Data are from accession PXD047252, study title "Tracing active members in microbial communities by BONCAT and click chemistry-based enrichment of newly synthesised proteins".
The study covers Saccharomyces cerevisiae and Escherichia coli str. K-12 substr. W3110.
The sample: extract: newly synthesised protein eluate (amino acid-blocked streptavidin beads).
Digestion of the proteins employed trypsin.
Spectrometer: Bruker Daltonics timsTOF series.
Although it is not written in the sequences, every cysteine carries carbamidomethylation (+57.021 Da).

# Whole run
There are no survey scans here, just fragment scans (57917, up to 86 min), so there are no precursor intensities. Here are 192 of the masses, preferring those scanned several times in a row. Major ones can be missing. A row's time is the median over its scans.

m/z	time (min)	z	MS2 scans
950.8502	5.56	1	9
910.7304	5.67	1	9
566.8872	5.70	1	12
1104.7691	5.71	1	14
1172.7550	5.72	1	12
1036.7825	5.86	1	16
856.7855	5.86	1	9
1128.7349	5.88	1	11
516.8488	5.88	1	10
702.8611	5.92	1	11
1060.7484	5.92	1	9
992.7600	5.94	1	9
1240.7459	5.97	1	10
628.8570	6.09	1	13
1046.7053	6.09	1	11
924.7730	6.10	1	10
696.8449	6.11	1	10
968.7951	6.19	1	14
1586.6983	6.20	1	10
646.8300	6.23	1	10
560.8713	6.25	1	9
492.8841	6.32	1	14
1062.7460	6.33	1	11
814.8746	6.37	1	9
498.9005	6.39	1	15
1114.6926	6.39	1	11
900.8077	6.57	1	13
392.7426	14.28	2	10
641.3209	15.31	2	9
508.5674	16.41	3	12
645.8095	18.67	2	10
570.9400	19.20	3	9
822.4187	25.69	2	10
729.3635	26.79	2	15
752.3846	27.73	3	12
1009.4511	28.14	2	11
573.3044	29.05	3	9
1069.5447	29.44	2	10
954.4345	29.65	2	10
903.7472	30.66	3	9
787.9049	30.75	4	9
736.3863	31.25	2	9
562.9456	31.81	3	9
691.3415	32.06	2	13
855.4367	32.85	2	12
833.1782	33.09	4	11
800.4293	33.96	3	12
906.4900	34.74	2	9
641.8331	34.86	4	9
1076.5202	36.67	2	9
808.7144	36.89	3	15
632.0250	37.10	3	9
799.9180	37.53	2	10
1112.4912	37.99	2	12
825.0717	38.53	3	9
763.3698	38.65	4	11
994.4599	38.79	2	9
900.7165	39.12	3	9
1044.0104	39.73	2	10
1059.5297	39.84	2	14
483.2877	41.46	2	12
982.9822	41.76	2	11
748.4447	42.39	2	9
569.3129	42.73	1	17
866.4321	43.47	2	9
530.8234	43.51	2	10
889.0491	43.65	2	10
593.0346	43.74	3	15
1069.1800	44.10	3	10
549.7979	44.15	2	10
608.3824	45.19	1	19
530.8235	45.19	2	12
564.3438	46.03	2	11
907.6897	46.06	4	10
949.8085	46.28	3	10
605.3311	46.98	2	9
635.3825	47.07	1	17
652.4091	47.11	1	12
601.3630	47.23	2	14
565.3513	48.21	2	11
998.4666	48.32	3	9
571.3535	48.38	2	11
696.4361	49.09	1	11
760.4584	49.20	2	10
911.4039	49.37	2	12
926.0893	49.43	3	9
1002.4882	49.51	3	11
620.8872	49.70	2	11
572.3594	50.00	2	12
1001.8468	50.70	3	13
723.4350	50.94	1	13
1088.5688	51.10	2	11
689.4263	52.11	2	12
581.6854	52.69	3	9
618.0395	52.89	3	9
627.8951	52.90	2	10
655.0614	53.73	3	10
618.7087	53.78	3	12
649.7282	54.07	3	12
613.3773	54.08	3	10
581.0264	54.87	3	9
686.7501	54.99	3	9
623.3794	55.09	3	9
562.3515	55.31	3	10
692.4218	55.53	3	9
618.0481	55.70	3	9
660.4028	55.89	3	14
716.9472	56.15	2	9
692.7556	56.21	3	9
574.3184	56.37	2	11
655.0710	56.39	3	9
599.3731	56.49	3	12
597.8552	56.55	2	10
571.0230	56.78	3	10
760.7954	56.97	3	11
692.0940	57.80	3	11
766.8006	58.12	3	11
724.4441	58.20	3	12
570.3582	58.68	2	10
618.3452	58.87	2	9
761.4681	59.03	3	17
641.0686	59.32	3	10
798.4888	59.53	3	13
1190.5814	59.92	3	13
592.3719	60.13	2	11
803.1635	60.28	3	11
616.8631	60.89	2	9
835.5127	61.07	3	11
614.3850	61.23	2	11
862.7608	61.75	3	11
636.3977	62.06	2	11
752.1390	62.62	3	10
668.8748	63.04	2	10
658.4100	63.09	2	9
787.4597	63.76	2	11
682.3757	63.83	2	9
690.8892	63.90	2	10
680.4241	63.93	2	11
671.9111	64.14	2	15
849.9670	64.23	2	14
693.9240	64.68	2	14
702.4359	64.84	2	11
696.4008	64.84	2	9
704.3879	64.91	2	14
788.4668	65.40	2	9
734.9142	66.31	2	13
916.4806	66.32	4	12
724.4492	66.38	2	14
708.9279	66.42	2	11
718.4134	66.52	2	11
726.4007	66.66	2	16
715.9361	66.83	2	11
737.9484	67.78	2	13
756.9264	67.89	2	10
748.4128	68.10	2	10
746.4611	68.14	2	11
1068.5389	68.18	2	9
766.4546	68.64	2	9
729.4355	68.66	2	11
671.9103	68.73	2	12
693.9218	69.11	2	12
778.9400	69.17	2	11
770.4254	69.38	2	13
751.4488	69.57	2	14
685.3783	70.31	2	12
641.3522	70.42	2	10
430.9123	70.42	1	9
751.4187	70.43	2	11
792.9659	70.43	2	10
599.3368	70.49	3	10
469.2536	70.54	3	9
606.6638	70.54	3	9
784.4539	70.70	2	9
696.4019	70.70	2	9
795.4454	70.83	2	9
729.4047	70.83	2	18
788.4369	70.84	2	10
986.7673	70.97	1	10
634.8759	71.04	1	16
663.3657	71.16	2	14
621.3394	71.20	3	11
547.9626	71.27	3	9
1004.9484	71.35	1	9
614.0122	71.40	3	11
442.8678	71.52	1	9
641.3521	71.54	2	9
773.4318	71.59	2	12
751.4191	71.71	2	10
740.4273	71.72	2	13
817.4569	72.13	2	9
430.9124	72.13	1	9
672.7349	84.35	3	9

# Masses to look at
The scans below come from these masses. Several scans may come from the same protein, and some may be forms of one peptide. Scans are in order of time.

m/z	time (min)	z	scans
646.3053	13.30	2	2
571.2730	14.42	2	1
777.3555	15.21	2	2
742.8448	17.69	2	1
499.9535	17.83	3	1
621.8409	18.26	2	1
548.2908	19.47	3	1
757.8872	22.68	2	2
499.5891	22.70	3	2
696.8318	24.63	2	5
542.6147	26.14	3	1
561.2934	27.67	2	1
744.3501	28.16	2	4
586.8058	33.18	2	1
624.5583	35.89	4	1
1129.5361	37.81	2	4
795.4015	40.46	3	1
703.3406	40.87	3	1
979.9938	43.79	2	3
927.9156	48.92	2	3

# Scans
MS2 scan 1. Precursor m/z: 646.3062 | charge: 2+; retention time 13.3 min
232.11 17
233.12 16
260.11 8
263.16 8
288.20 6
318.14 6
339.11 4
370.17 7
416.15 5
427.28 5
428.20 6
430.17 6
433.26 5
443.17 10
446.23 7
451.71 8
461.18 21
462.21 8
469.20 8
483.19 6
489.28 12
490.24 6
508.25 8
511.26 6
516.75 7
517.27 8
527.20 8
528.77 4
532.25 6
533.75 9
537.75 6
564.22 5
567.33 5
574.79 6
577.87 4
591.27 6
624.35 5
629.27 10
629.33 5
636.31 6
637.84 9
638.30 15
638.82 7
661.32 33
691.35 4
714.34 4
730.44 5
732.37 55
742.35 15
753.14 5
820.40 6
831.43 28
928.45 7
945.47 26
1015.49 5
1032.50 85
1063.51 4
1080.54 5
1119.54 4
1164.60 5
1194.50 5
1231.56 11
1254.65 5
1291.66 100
Fragment assignments: y4 = 489.28, y6 = 661.32, y7 = 732.37, y8 = 831.43, y9 = 945.47, y10 = 1032.50, y10^2 = 516.75, b2 = 260.11, b4 = 461.18, y9-NH3 = 928.45, y10-NH3 = 1015.49, y10-NH3^2 = 508.25, b4-H2O = 443.17, a2 = 232.11
Best match: CVSNVAGDGEKR (firm)
From: Isoleucine--tRNA ligase (ileS, Q8XA49)

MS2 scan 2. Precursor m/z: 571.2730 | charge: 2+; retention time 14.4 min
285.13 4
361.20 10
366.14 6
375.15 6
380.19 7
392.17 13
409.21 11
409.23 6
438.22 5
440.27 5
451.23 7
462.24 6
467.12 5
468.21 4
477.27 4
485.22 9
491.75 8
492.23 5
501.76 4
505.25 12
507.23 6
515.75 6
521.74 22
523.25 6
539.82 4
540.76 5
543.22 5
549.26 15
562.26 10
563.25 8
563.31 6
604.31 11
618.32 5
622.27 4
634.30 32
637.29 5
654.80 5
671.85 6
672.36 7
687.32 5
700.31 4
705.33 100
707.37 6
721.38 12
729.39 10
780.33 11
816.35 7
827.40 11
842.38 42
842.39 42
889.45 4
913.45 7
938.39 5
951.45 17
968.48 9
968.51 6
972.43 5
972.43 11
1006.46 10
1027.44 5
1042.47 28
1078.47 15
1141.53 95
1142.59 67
Fragment assignments: y3 = 392.17, y4 = 505.25, y5 = 634.30, y6 = 705.33, y7 = 842.39, y9 = 1042.47, y9^2 = 521.74, b6 = 637.29, y3-NH3 = 375.15, y6-H2O = 687.32, precursor-H2O^2 = 562.26, precursor = 1141.53, HAEI internal = 451.23
Best match: VAEHAEICGR (firm)
From: Isoleucine--tRNA ligase (ileS, Q8XA49)

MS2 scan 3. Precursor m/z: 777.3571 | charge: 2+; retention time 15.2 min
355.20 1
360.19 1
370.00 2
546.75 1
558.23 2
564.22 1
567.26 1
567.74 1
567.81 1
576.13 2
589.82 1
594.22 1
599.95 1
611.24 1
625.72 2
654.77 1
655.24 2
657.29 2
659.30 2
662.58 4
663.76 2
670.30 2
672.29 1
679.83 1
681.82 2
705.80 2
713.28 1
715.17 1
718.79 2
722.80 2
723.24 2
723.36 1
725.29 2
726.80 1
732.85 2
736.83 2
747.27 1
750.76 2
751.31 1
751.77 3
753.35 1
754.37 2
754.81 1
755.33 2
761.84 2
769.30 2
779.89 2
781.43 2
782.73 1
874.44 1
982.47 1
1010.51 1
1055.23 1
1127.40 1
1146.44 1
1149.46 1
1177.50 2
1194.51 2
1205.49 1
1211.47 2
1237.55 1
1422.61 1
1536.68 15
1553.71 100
Fragment assignments: y3 = 360.19, y8 = 874.44, b6 = 751.31, b10 = 1194.51, b10-NH3 = 1177.50, precursor = 1553.71
Best match: CREYAATQVDGQR (good)
From: Isoleucine--tRNA ligase (ileS, Q8XA49)

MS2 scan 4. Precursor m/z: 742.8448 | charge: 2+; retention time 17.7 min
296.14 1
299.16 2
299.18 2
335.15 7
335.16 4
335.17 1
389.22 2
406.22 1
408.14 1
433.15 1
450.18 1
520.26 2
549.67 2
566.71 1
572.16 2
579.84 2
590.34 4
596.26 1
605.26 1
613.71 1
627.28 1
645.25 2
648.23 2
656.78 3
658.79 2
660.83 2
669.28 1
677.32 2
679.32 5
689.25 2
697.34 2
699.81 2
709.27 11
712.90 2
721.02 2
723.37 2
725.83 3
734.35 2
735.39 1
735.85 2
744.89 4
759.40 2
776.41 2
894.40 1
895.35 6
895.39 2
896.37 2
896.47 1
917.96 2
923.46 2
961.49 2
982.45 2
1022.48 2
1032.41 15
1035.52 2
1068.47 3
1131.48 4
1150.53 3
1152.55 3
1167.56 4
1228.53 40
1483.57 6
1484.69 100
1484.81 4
Fragment assignments: y2 = 335.15, y3 = 450.18, y5 = 709.27, y6 = 895.35, y7 = 1032.41, y8 = 1131.48, y9 = 1228.53, b6 = 590.34, b7 = 776.41, b9 = 1035.52, b10 = 1150.53, precursor = 1484.69, PVHW internal = 520.26
Best match: GAKPVHWCVDCR (firm)
From: Isoleucine--tRNA ligase (ileS, Q8XA49)

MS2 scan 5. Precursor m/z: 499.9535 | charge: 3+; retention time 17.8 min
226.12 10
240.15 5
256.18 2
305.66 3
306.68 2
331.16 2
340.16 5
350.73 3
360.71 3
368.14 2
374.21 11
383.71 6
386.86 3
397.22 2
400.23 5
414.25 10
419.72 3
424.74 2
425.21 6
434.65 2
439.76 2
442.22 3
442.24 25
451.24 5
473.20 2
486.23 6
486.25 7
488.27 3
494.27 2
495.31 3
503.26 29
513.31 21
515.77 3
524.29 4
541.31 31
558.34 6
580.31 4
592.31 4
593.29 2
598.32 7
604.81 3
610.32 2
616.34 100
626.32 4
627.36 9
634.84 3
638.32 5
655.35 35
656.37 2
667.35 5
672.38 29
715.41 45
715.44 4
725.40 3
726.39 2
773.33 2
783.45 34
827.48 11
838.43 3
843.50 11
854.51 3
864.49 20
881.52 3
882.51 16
Fragment assignments: y3 = 374.21, y4 = 503.26, y5 = 616.34, y6 = 715.41, y7 = 843.50, b2 = 256.18, b4 = 442.24, b5 = 541.31, b6 = 655.35, b7 = 783.45, b8 = 882.51, y4-NH3 = 486.23, y5-H2O = 598.32, b4-NH3 = 425.21, b5-NH3 = 524.29, b6-NH3 = 638.32, b7-NH3^2 = 383.71, b8-H2O = 864.49, a4 = 414.25, a5 = 513.31, a6 = 627.36, a8 = 854.51, precursor-NH3^3 = 494.27
Best match: VRGEVNKVIEQAR (firm)
From: Isoleucine--tRNA ligase (ileS, Q8XA49)

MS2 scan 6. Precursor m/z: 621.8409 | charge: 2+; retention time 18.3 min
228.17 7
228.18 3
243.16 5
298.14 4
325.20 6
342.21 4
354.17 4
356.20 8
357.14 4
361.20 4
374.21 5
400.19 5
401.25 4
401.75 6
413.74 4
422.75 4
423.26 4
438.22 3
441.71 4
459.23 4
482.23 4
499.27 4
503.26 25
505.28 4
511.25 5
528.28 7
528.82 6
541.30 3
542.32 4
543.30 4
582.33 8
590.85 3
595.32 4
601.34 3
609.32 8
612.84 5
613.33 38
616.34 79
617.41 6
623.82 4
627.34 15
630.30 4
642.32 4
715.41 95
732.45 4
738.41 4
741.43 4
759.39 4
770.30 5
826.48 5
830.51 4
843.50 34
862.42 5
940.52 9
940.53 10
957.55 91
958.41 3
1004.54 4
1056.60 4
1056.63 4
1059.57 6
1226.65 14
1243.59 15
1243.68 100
Compared with scan 5, the neutral mass is about 255.17 Da lighter. Recurring here: that scan's y3, y4, y5, y6 and y7. Shifted by that mass: scan 5's b6 to 400.19 (b4 here), b7 to 528.28 (b5 here), b8 to 627.34 (b6 here).
Fragment assignments: y3 = 374.21, y4 = 503.26, y5 = 616.34, y6 = 715.41, y7 = 843.50, y8 = 957.55, y9 = 1056.63, b4 = 400.19, b5 = 528.28, b6 = 627.34, b9^2 = 499.27, y7-NH3 = 826.48, y7-NH3^2 = 413.74, y8-NH3 = 940.52, b5-NH3 = 511.25, precursor-H2O^2 = 612.84, precursor-NH3^2 = 613.33, KV internal = 228.17, VNK internal = 342.21
Best match: GEVNKVIEQAR (firm)
From: Isoleucine--tRNA ligase (ileS, Q8XA49)

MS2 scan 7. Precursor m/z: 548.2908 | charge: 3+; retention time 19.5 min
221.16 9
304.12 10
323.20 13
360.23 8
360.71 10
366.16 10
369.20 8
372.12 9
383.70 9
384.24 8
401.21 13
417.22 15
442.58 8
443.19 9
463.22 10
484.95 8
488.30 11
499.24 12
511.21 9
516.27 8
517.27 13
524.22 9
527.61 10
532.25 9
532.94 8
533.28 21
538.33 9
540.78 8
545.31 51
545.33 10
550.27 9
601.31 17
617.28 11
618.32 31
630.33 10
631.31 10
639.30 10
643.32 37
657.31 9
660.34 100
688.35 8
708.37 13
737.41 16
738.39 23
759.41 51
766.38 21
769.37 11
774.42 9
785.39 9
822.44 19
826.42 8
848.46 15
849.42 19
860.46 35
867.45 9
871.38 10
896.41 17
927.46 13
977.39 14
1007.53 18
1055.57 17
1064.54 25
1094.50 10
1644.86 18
Fragment assignments: y3 = 360.23, y4 = 488.30, y5 = 545.31, y6 = 660.34, y7 = 759.41, y8 = 860.46, y9 = 1007.53, y10 = 1064.54, y11^2 = 601.31, y13^2 = 708.37, y6-NH3 = 643.32, b3-H2O = 323.20, b7-NH3 = 766.38, b7-NH3^2 = 383.70, b8-NH3 = 867.45, b10-H2O^2 = 540.78, FTVD internal = 463.22
Best match: QVLTHGFTVDGQGRK (firm)
From: Isoleucine--tRNA ligase (ileS, Q8XA49)

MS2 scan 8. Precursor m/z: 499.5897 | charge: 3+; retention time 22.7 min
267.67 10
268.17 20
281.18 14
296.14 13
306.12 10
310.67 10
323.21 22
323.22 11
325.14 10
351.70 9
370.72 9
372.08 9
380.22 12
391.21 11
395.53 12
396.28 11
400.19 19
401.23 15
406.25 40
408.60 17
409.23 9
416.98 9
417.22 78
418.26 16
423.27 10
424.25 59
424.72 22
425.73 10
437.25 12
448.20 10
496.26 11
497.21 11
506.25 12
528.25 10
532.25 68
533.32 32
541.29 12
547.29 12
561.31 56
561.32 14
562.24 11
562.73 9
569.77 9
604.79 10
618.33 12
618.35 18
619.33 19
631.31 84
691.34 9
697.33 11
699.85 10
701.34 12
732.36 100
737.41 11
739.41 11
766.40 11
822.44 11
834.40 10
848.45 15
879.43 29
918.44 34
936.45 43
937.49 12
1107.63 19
Fragment assignments: y4 = 417.22, y5 = 532.25, y6 = 631.31, y7 = 732.36, y8 = 879.43, y9 = 936.45, b4 = 424.25, b5 = 561.32, b6 = 618.33, y4-NH3 = 400.19, y9-H2O = 918.44, y10-H2O^2 = 528.25, y11-H2O^2 = 569.77, b3-H2O = 323.21, b4-H2O = 406.25, b8-H2O = 848.45, b8-H2O^2 = 424.72, a5 = 533.32
Best match: QVLT[-18.0106]HGFTVDGQGR (tentative)
From: Isoleucine--tRNA ligase (ileS, Q8XA49), if the peptide is right

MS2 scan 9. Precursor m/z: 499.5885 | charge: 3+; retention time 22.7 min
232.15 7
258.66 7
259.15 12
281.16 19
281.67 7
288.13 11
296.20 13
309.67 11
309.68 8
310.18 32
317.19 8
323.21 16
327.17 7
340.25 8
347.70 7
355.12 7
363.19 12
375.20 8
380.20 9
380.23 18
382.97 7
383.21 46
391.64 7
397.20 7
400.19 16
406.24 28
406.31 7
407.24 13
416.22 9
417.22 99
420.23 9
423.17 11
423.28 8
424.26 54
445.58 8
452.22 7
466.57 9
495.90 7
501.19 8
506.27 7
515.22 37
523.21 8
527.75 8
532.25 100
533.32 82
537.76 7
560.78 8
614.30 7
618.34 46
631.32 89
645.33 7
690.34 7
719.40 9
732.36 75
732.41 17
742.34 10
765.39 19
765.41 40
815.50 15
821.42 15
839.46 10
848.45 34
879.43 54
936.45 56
Fragment assignments: y4 = 417.22, y5 = 532.25, y6 = 631.32, y7 = 732.36, y8 = 879.43, y9 = 936.45, b4 = 424.26, b5^2 = 281.16, b6 = 618.34, b6^2 = 309.68, b7 = 765.41, b7^2 = 383.21, y4-NH3 = 400.19, y5-NH3 = 515.22, y6-NH3 = 614.30, b3-H2O = 323.21, b4-H2O = 406.24, b8-H2O = 848.45, b11-NH3^2 = 560.78
Best match: QVLT[-18.0106]HGFTVDGQGR (good)
From: Isoleucine--tRNA ligase (ileS, Q8XA49)

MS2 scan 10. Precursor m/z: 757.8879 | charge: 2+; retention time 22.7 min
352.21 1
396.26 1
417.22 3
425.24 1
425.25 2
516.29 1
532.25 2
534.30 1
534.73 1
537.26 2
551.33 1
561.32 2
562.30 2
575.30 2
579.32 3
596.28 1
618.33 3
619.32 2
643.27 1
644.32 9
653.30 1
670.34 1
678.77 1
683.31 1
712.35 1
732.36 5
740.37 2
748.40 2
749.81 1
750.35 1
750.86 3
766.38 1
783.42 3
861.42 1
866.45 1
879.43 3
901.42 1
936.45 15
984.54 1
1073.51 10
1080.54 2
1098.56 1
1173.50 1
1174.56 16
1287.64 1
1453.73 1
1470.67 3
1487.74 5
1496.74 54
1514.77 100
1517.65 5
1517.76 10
Compared with scan 9, the neutral mass is about 18.02 Da heavier. Shared peaks include scan 9's y4, y5, y7, y8 and y9. Shifted by that mass: scan 9's b7 to 783.42.
Fragment assignments: y4 = 417.22, y5 = 532.25, y7 = 732.36, y8 = 879.43, y9 = 936.45, y10 = 1073.51, y10^2 = 537.26, y11 = 1174.56, y12 = 1287.64, y12^2 = 644.32, b5 = 579.32, b7 = 783.42, b10 = 1098.56, y8-H2O = 861.42, b4-NH3 = 425.24, b5-H2O = 561.32, b5-NH3 = 562.30, b6-H2O = 618.33, b6-NH3 = 619.32, b7-NH3 = 766.38, b8-H2O = 866.45, b10-H2O = 1080.54, a5 = 551.33, precursor = 1514.77
Best match: QVLTHGFTVDGQGR (firm)
From: Isoleucine--tRNA ligase (ileS, Q8XA49)

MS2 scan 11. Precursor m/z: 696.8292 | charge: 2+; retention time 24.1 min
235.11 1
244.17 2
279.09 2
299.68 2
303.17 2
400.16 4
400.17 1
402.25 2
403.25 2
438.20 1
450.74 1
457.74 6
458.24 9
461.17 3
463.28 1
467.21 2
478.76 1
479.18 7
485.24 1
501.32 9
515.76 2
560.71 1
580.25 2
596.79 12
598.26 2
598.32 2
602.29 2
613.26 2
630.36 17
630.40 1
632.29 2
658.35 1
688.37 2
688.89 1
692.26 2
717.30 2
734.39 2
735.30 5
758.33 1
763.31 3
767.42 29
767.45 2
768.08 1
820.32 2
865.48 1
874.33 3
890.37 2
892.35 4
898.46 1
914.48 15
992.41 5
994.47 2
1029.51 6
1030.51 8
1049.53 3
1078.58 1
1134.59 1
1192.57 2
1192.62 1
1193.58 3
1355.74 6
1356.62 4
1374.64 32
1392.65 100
Fragment assignments: y2 = 303.17, y3 = 402.25, y4 = 501.32, y5 = 630.36, y6 = 767.42, y7 = 914.48, y7^2 = 457.74, y8 = 1029.51, y9 = 1192.57, y9^2 = 596.79, b4 = 479.18, b6 = 763.31, b7 = 892.35, b4-H2O = 461.17, b7-H2O = 874.33, precursor = 1392.65, y8 iso1 = 1030.51
Best match: EAYDFHEVVQR (firm)
From: Isoleucine--tRNA ligase (ileS, Q8XA49)

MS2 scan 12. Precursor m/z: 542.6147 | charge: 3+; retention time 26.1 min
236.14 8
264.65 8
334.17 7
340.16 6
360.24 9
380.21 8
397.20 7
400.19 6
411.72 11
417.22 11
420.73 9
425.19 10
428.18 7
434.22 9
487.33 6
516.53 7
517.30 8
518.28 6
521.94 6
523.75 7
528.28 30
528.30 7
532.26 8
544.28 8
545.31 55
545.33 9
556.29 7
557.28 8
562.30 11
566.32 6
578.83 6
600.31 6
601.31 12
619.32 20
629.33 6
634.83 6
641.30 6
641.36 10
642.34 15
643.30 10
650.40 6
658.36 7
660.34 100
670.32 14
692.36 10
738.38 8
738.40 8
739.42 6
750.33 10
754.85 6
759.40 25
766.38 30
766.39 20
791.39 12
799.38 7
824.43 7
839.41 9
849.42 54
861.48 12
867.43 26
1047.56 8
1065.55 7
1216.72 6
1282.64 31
Against scan 7, the neutral mass is about 17.03 Da lighter. Shared peaks include scan 7's y3, y5, y6, y7 and y11^2.
Fragment assignments: y3 = 360.24, y5 = 545.31, y6 = 660.34, y7 = 759.40, y7^2 = 380.21, y11^2 = 601.31, b5 = 562.30, b6 = 619.32, b7 = 766.39, b8 = 867.43, b8^2 = 434.22, y4-NH3^2 = 236.14, y5-NH3 = 528.28, y5-NH3^2 = 264.65, y6-H2O = 642.34, y6-NH3 = 643.30, b5-H2O = 544.28, b8-H2O = 849.42, b10-H2O^2 = 532.26
Best match: [-17.0265]-QVLTHGFTVDGQGRK (firm)
From: Isoleucine--tRNA ligase (ileS, Q8XA49)

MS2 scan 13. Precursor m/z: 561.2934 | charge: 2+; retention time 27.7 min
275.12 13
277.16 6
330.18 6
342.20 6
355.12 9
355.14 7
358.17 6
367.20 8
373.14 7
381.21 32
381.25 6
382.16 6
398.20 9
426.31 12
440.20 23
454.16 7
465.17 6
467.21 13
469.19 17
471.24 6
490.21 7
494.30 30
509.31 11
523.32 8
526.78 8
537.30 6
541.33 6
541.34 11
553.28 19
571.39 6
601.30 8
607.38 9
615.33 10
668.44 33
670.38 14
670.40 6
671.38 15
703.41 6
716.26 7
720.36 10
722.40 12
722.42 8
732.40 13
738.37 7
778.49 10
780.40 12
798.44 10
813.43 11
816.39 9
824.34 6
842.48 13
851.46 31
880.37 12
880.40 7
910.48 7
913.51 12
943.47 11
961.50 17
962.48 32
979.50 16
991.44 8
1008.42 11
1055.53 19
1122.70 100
Fragment assignments: y3 = 381.21, y4 = 494.30, y5 = 607.38, y6 = 722.40, y7 = 851.46, y8 = 979.50, y8-H2O = 961.50, y8-NH3 = 962.48, DIL internal = 342.20, QED-H2O internal = 355.12, QED internal = 373.14, ILKA internal = 426.31, EDIL internal = 471.24
Best match: AAQEDILKAY (firm)
From: Isoleucine--tRNA ligase (ileS, Q8XA49)

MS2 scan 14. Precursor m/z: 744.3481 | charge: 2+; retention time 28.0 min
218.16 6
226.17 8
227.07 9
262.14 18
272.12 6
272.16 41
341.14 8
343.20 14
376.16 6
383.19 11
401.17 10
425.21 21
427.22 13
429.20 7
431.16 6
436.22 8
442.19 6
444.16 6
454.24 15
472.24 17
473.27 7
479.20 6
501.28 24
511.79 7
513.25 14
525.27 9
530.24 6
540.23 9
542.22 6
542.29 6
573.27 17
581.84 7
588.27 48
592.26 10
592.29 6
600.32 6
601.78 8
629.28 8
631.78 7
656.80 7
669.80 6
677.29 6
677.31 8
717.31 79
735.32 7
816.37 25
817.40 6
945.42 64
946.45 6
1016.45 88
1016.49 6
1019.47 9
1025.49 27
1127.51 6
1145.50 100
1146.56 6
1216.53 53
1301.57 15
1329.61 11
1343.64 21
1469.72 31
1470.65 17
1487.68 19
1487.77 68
Fragment assignments: y2 = 262.14, y3 = 425.21, y4 = 588.27, y5 = 717.31, y6 = 816.37, y7 = 945.42, y8 = 1016.45, y9 = 1145.50, y10 = 1216.53, y11 = 1329.61, b3 = 272.16, b4 = 343.20, b5 = 472.24, y9-H2O = 1127.51, y11-NH3^2 = 656.80, b5-H2O = 454.24, b6-H2O = 525.27, precursor = 1487.68, AEA internal = 272.12, EAEV internal = 429.20
Best match: SALAEAEVEYYDK (firm)
From: Isoleucine--tRNA ligase (ileS, Q8XA49)

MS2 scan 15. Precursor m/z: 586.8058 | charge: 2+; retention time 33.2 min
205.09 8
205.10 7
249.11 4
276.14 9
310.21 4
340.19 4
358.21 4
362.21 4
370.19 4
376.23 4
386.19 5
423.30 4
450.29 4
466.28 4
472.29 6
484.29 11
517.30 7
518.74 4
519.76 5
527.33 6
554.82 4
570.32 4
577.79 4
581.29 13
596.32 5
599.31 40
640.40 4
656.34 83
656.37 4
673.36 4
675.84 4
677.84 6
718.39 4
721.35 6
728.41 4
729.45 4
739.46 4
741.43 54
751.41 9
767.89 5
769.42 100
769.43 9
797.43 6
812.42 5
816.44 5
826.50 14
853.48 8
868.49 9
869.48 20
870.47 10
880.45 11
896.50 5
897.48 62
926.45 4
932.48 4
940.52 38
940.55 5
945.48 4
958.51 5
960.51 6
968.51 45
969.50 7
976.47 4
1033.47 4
Fragment assignments: y1 = 205.09, y2 = 276.14, b4 = 484.29, b5 = 599.31, b6 = 656.34, b7 = 769.42, b8 = 897.48, b9 = 968.51, b7-H2O = 751.41, b8-NH3 = 880.45, a7 = 741.43, a8 = 869.48, a9 = 940.52, precursor-H2O^2 = 577.79
Best match: RVEVDGIQAW (firm)
From: Isoleucine--tRNA ligase (ileS, Q8XA49)

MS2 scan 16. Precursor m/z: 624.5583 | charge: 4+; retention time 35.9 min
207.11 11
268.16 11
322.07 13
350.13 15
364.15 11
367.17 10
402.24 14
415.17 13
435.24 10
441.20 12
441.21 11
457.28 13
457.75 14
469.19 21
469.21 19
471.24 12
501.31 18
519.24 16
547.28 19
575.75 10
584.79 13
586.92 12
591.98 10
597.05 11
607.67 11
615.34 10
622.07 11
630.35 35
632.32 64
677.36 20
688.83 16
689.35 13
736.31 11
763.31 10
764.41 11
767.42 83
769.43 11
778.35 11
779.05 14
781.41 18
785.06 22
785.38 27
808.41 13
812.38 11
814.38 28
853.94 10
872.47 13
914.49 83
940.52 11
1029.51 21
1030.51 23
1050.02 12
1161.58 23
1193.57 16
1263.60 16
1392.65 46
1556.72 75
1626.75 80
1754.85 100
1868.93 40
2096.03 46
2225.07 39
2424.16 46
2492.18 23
Compared with scan 11, the neutral mass is about 1102.56 Da heavier. The peaks in common include that scan's y3, y4, y5, y6, y7, y7^2 and y8.
Fragment assignments: y3 = 402.24, y4 = 501.31, y5 = 630.35, y6 = 767.42, y7 = 914.49, y7^2 = 457.75, y8 = 1029.51, y10 = 1263.60, y10^2 = 632.32, y11 = 1392.65, y12^2 = 778.35, y12^3 = 519.24, y13 = 1626.75, y14 = 1754.85, y17 = 2096.03, y18 = 2225.07, y19^3 = 785.06, y20 = 2424.16, b8^2 = 435.24, b9 = 940.52, AYD internal = 350.13, EDIL internal = 471.24, y8 iso1 = 1030.51
Best match: AAQEDILKAYEAYDFHEVVQR (firm)
From: Isoleucine--tRNA ligase (ileS, Q8XA49)

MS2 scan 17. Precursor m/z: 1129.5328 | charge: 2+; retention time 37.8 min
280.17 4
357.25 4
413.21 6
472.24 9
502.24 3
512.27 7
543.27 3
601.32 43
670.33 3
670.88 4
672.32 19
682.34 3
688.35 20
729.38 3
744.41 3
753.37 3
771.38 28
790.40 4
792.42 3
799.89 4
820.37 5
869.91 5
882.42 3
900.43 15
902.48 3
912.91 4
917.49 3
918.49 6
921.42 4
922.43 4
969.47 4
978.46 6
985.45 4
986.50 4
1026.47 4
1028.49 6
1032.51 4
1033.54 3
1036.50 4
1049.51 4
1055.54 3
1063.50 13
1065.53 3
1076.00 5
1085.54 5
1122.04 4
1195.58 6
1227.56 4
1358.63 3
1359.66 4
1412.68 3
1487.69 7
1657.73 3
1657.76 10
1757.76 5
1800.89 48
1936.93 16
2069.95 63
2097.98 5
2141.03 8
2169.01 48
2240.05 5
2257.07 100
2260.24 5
Compared with scan 14, the neutral mass is about 770.37 Da heavier. The peaks in common include that scan's b5. Shifted by that mass: that scan's y2 to 1032.51 (y10 here), y3 to 1195.58 (y11 here), y4 to 1358.63 (y12 here), y5 to 1487.69 (y13 here).
Fragment assignments: y6 = 601.32, y7 = 688.35, y9 = 917.49, y10 = 1032.51, y11 = 1195.58, y12 = 1358.63, y13 = 1487.69, b5 = 472.24, b6 = 543.27, b7 = 672.32, b8 = 771.38, b9 = 900.43, b10 = 1063.50, b15 = 1657.76, b17^2 = 921.42, b19 = 2069.95, b20 = 2169.01, y7-H2O = 670.33, y18-NH3^2 = 985.45, b8-H2O = 753.37, b9-H2O = 882.42, b15-H2O^2 = 820.37, b17-NH3^2 = 912.91, b18-H2O = 1936.93, b19-H2O^2 = 1026.47, b20-H2O^2 = 1076.00, a20 = 2141.03, PSIDV internal = 512.27
Best match: SALAEAEVEYYDKTSPSIDVA (firm)
From: Isoleucine--tRNA ligase (ileS, Q8XA49)

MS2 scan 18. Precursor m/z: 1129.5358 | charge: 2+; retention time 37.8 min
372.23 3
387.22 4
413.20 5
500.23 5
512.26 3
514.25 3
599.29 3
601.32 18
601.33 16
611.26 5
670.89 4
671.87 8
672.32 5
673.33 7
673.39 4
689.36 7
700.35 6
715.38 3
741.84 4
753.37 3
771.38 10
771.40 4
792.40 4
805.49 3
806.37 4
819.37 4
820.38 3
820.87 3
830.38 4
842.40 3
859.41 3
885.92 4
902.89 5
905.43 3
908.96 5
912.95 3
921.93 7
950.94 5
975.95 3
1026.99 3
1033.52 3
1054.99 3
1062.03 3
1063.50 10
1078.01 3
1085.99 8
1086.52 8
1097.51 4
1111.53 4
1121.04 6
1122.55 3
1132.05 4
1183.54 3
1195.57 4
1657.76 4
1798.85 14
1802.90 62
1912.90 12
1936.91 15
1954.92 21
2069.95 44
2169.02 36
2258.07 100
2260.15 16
Same precursor as scan 17 and at about the same time. Shared peaks include that scan's b7, b8, b10, b15, b19, b20, y6 and y11.
Fragment assignments: y6 = 601.32, y11 = 1195.57, b7 = 672.32, b8 = 771.38, b10 = 1063.50, b15 = 1657.76, b18 = 1954.92, b19 = 2069.95, b20 = 2169.02, b8-H2O = 753.37, b15-H2O^2 = 820.38, b15-NH3^2 = 820.87, b18-H2O = 1936.91, precursor-NH3^2 = 1121.04, precursor = 2258.07
Best match: SALAEAEVEYYDKTSPSIDVA (fair)
From: Isoleucine--tRNA ligase (ileS, Q8XA49), if the peptide is right

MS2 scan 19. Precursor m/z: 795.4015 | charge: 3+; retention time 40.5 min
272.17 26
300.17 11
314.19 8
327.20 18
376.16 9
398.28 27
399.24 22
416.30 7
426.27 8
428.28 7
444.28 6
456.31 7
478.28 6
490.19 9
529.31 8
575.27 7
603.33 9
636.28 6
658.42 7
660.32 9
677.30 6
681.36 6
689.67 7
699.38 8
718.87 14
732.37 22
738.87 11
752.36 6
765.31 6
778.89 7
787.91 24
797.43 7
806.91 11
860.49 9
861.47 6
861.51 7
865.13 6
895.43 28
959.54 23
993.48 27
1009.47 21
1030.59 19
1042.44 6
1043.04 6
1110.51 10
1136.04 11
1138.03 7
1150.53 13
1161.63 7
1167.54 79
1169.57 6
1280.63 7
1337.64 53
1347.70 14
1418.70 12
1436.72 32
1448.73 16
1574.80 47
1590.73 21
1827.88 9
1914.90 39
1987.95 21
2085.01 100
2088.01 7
Fragment assignments: y3 = 416.30, y5 = 658.42, y7 = 860.49, y8 = 959.54, y9 = 1030.59, y10 = 1161.63, y12 = 1347.70, y13 = 1448.73, y16 = 1827.88, y17 = 1914.90, y18^2 = 993.48, y19 = 2085.01, y20^2 = 1136.04, b2 = 300.17, b3 = 399.24, a2 = 272.17
Best match: LWVASTDYTGEMAVSDEILKR (firm)
From: Isoleucine--tRNA ligase (ileS, Q8XA49)

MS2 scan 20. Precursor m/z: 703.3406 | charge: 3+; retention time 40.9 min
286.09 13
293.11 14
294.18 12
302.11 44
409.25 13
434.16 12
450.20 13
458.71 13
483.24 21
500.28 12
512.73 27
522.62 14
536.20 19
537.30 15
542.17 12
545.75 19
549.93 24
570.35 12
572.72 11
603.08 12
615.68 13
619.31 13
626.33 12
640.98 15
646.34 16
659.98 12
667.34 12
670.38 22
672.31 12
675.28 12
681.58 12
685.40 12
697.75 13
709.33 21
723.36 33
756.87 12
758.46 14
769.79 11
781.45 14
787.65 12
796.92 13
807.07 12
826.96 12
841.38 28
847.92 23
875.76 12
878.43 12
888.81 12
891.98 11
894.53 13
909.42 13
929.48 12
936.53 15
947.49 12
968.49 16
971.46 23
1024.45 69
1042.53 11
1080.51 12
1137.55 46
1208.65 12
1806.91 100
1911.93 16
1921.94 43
Fragment assignments: y4 = 537.30, y6 = 723.36, y9 = 1024.45, y9^2 = 512.73, y10 = 1137.55, y16 = 1806.91, y17 = 1921.94, b2 = 302.11, b7-NH3 = 841.38
Best match: WDLDAKEILGDEADQYVK (fair)
From: Isoleucine--tRNA ligase (ileS, Q8XA49), if the peptide is right

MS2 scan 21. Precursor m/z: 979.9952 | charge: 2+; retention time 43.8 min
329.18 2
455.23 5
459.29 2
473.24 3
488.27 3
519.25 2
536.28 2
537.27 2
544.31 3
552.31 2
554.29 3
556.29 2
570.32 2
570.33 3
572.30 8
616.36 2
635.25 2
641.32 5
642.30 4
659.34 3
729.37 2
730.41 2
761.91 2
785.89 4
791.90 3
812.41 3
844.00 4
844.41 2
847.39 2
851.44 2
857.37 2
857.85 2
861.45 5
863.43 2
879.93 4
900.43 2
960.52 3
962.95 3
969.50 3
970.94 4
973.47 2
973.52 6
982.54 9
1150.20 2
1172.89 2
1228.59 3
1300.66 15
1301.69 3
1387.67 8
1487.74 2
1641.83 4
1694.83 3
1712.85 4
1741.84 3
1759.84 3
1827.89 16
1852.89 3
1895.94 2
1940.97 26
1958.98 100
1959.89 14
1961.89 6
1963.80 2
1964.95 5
Fragment assignments: y5 = 488.27, y6 = 616.36, y7 = 730.41, y8 = 861.45, y9 = 960.52, y12 = 1300.66, y13 = 1387.67, y16^2 = 851.44, y17^2 = 879.93, b5 = 473.24, b6 = 572.30, b7 = 659.34, b16 = 1641.83, b17 = 1712.85, b18 = 1827.89, y8-NH3 = 844.41, y15-NH3^2 = 785.89, y17-NH3 = 1741.84, b5-H2O = 455.23, b6-H2O = 554.29, b7-H2O = 641.32, b7-NH3 = 642.30, b16-H2O^2 = 812.41, b17-H2O = 1694.83, a6 = 544.31, precursor = 1958.98
Best match: SIGNTVSPQDVMNKLGADI (firm)
From: Isoleucine--tRNA ligase (ileS, Q8XA49)

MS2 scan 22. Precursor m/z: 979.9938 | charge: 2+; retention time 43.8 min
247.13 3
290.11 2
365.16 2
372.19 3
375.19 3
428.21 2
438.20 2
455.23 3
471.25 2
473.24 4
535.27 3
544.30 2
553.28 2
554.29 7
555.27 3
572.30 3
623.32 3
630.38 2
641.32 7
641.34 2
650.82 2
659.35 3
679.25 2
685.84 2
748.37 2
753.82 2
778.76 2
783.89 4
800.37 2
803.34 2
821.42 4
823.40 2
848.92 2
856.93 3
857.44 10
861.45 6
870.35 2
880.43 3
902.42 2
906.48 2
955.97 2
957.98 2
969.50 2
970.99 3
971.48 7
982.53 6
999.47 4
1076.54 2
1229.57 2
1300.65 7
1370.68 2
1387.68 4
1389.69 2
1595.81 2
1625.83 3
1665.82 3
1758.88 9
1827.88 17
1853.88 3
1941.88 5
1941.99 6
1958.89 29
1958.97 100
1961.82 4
The same precursor as scan 21 and at about the same time. The peaks in common include scan 21's b5, b6, b7, b18, y8, y12 and y13.
Fragment assignments: y2 = 247.13, y4 = 375.19, y8 = 861.45, y12 = 1300.65, y12^2 = 650.82, y13 = 1387.68, y17 = 1758.88, b4 = 372.19, b5 = 473.24, b6 = 572.30, b7 = 659.35, b10 = 999.47, b12 = 1229.57, b16^2 = 821.42, b17^2 = 856.93, b18 = 1827.88, y13-NH3 = 1370.68, y13-NH3^2 = 685.84, b5-H2O = 455.23, b6-H2O = 554.29, b6-NH3 = 555.27, b7-H2O = 641.32, b15-H2O^2 = 783.89, precursor-H2O^2 = 970.99, precursor-NH3^2 = 971.48, precursor = 1958.97
Best match: SIGNTVSPQDVMNKLGADI (firm)
From: Isoleucine--tRNA ligase (ileS, Q8XA49)

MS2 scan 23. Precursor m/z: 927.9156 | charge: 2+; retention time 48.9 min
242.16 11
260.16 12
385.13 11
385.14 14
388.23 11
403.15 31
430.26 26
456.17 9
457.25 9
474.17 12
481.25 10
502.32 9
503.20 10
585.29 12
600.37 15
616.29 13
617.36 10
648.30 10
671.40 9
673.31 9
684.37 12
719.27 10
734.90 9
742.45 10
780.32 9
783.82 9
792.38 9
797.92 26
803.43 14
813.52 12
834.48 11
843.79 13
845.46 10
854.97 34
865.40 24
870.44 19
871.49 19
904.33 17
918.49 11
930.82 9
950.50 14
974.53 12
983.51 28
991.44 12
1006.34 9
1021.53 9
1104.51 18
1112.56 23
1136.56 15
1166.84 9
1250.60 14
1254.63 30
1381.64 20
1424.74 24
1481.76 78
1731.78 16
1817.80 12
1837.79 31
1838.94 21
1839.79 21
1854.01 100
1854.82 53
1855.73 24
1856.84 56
Fragment assignments: y4 = 502.32, y5 = 617.36, y6 = 803.43, y7 = 950.50, y8 = 1021.53, y9 = 1136.56, y10 = 1250.60, y11 = 1381.64, b4 = 403.15, b7 = 719.27, b4-H2O = 385.13, b5-H2O = 456.17, precursor = 1854.82
Best match: ADSEAMNDAFWDELLK (good)
From: Isoleucine--tRNA ligase (ileS, Q8XA49)

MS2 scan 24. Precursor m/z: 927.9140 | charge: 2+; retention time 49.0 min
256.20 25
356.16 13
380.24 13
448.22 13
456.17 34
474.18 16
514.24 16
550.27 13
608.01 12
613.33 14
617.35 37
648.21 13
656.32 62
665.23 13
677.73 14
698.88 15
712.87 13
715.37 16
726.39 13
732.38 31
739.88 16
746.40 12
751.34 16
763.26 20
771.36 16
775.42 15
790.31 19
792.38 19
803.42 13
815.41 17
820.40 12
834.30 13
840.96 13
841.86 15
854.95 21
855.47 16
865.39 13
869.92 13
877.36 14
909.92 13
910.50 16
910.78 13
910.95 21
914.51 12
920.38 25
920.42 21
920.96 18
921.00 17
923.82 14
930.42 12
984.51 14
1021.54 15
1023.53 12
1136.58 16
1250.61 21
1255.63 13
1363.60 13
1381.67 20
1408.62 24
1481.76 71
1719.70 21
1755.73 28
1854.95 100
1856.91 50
Same precursor as scan 23 and at about the same time. The peaks in common include that scan's y5, y6, y8, y9, y10 and y11.
Fragment assignments: y5 = 617.35, y6 = 803.42, y8 = 1021.54, y9 = 1136.58, y10 = 1250.61, y11 = 1381.67, b5 = 474.18, b8 = 834.30, b5-H2O = 456.17
Best match: ADSEAMNDAFWDELLK (good)
From: Isoleucine--tRNA ligase (ileS, Q8XA49)

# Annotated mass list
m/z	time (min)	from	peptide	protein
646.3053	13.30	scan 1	CVSNVAGDGEKR	ileS
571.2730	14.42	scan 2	VAEHAEICGR	ileS
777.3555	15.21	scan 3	CREYAATQVDGQR	ileS
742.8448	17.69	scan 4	GAKPVHWCVDCR	ileS
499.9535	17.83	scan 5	VRGEVNKVIEQAR	ileS
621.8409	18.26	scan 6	GEVNKVIEQAR	ileS
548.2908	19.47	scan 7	QVLTHGFTVDGQGRK	ileS
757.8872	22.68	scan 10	QVLTHGFTVDGQGR	ileS
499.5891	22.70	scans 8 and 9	QVLT[-18.0106]HGFTVDGQGR	ileS
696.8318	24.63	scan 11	EAYDFHEVVQR	ileS
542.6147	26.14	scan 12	[-17.0265]-QVLTHGFTVDGQGRK	ileS
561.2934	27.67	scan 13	AAQEDILKAY	ileS
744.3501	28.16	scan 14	SALAEAEVEYYDK	ileS
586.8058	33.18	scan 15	RVEVDGIQAW	ileS
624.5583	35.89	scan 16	AAQEDILKAYEAYDFHEVVQR	ileS
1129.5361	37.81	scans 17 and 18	SALAEAEVEYYDKTSPSIDVA	ileS
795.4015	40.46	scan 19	LWVASTDYTGEMAVSDEILKR	ileS
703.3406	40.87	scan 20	WDLDAKEILGDEADQYVK (uncertain)	ileS, if the peptide is right
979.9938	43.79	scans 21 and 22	SIGNTVSPQDVMNKLGADI	ileS
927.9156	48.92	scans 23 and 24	ADSEAMNDAFWDELLK	ileS

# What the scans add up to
- Scans 1, 2, 3, 4, 5, 6, 7, 9, 10, 11, 12, 13, 14, 15, 16, 17, 19, 21, 22, 23 and 24: 17 peptides of Isoleucine--tRNA ligase (ileS, Q8XA49). These scans cover residues 126-138, 181-213, 499-508, 588-602, 606-624, 627-647, 694-714, 799-827 and 914-935 of its 938 residues. Scans 8, 18 and 20 may belong here too.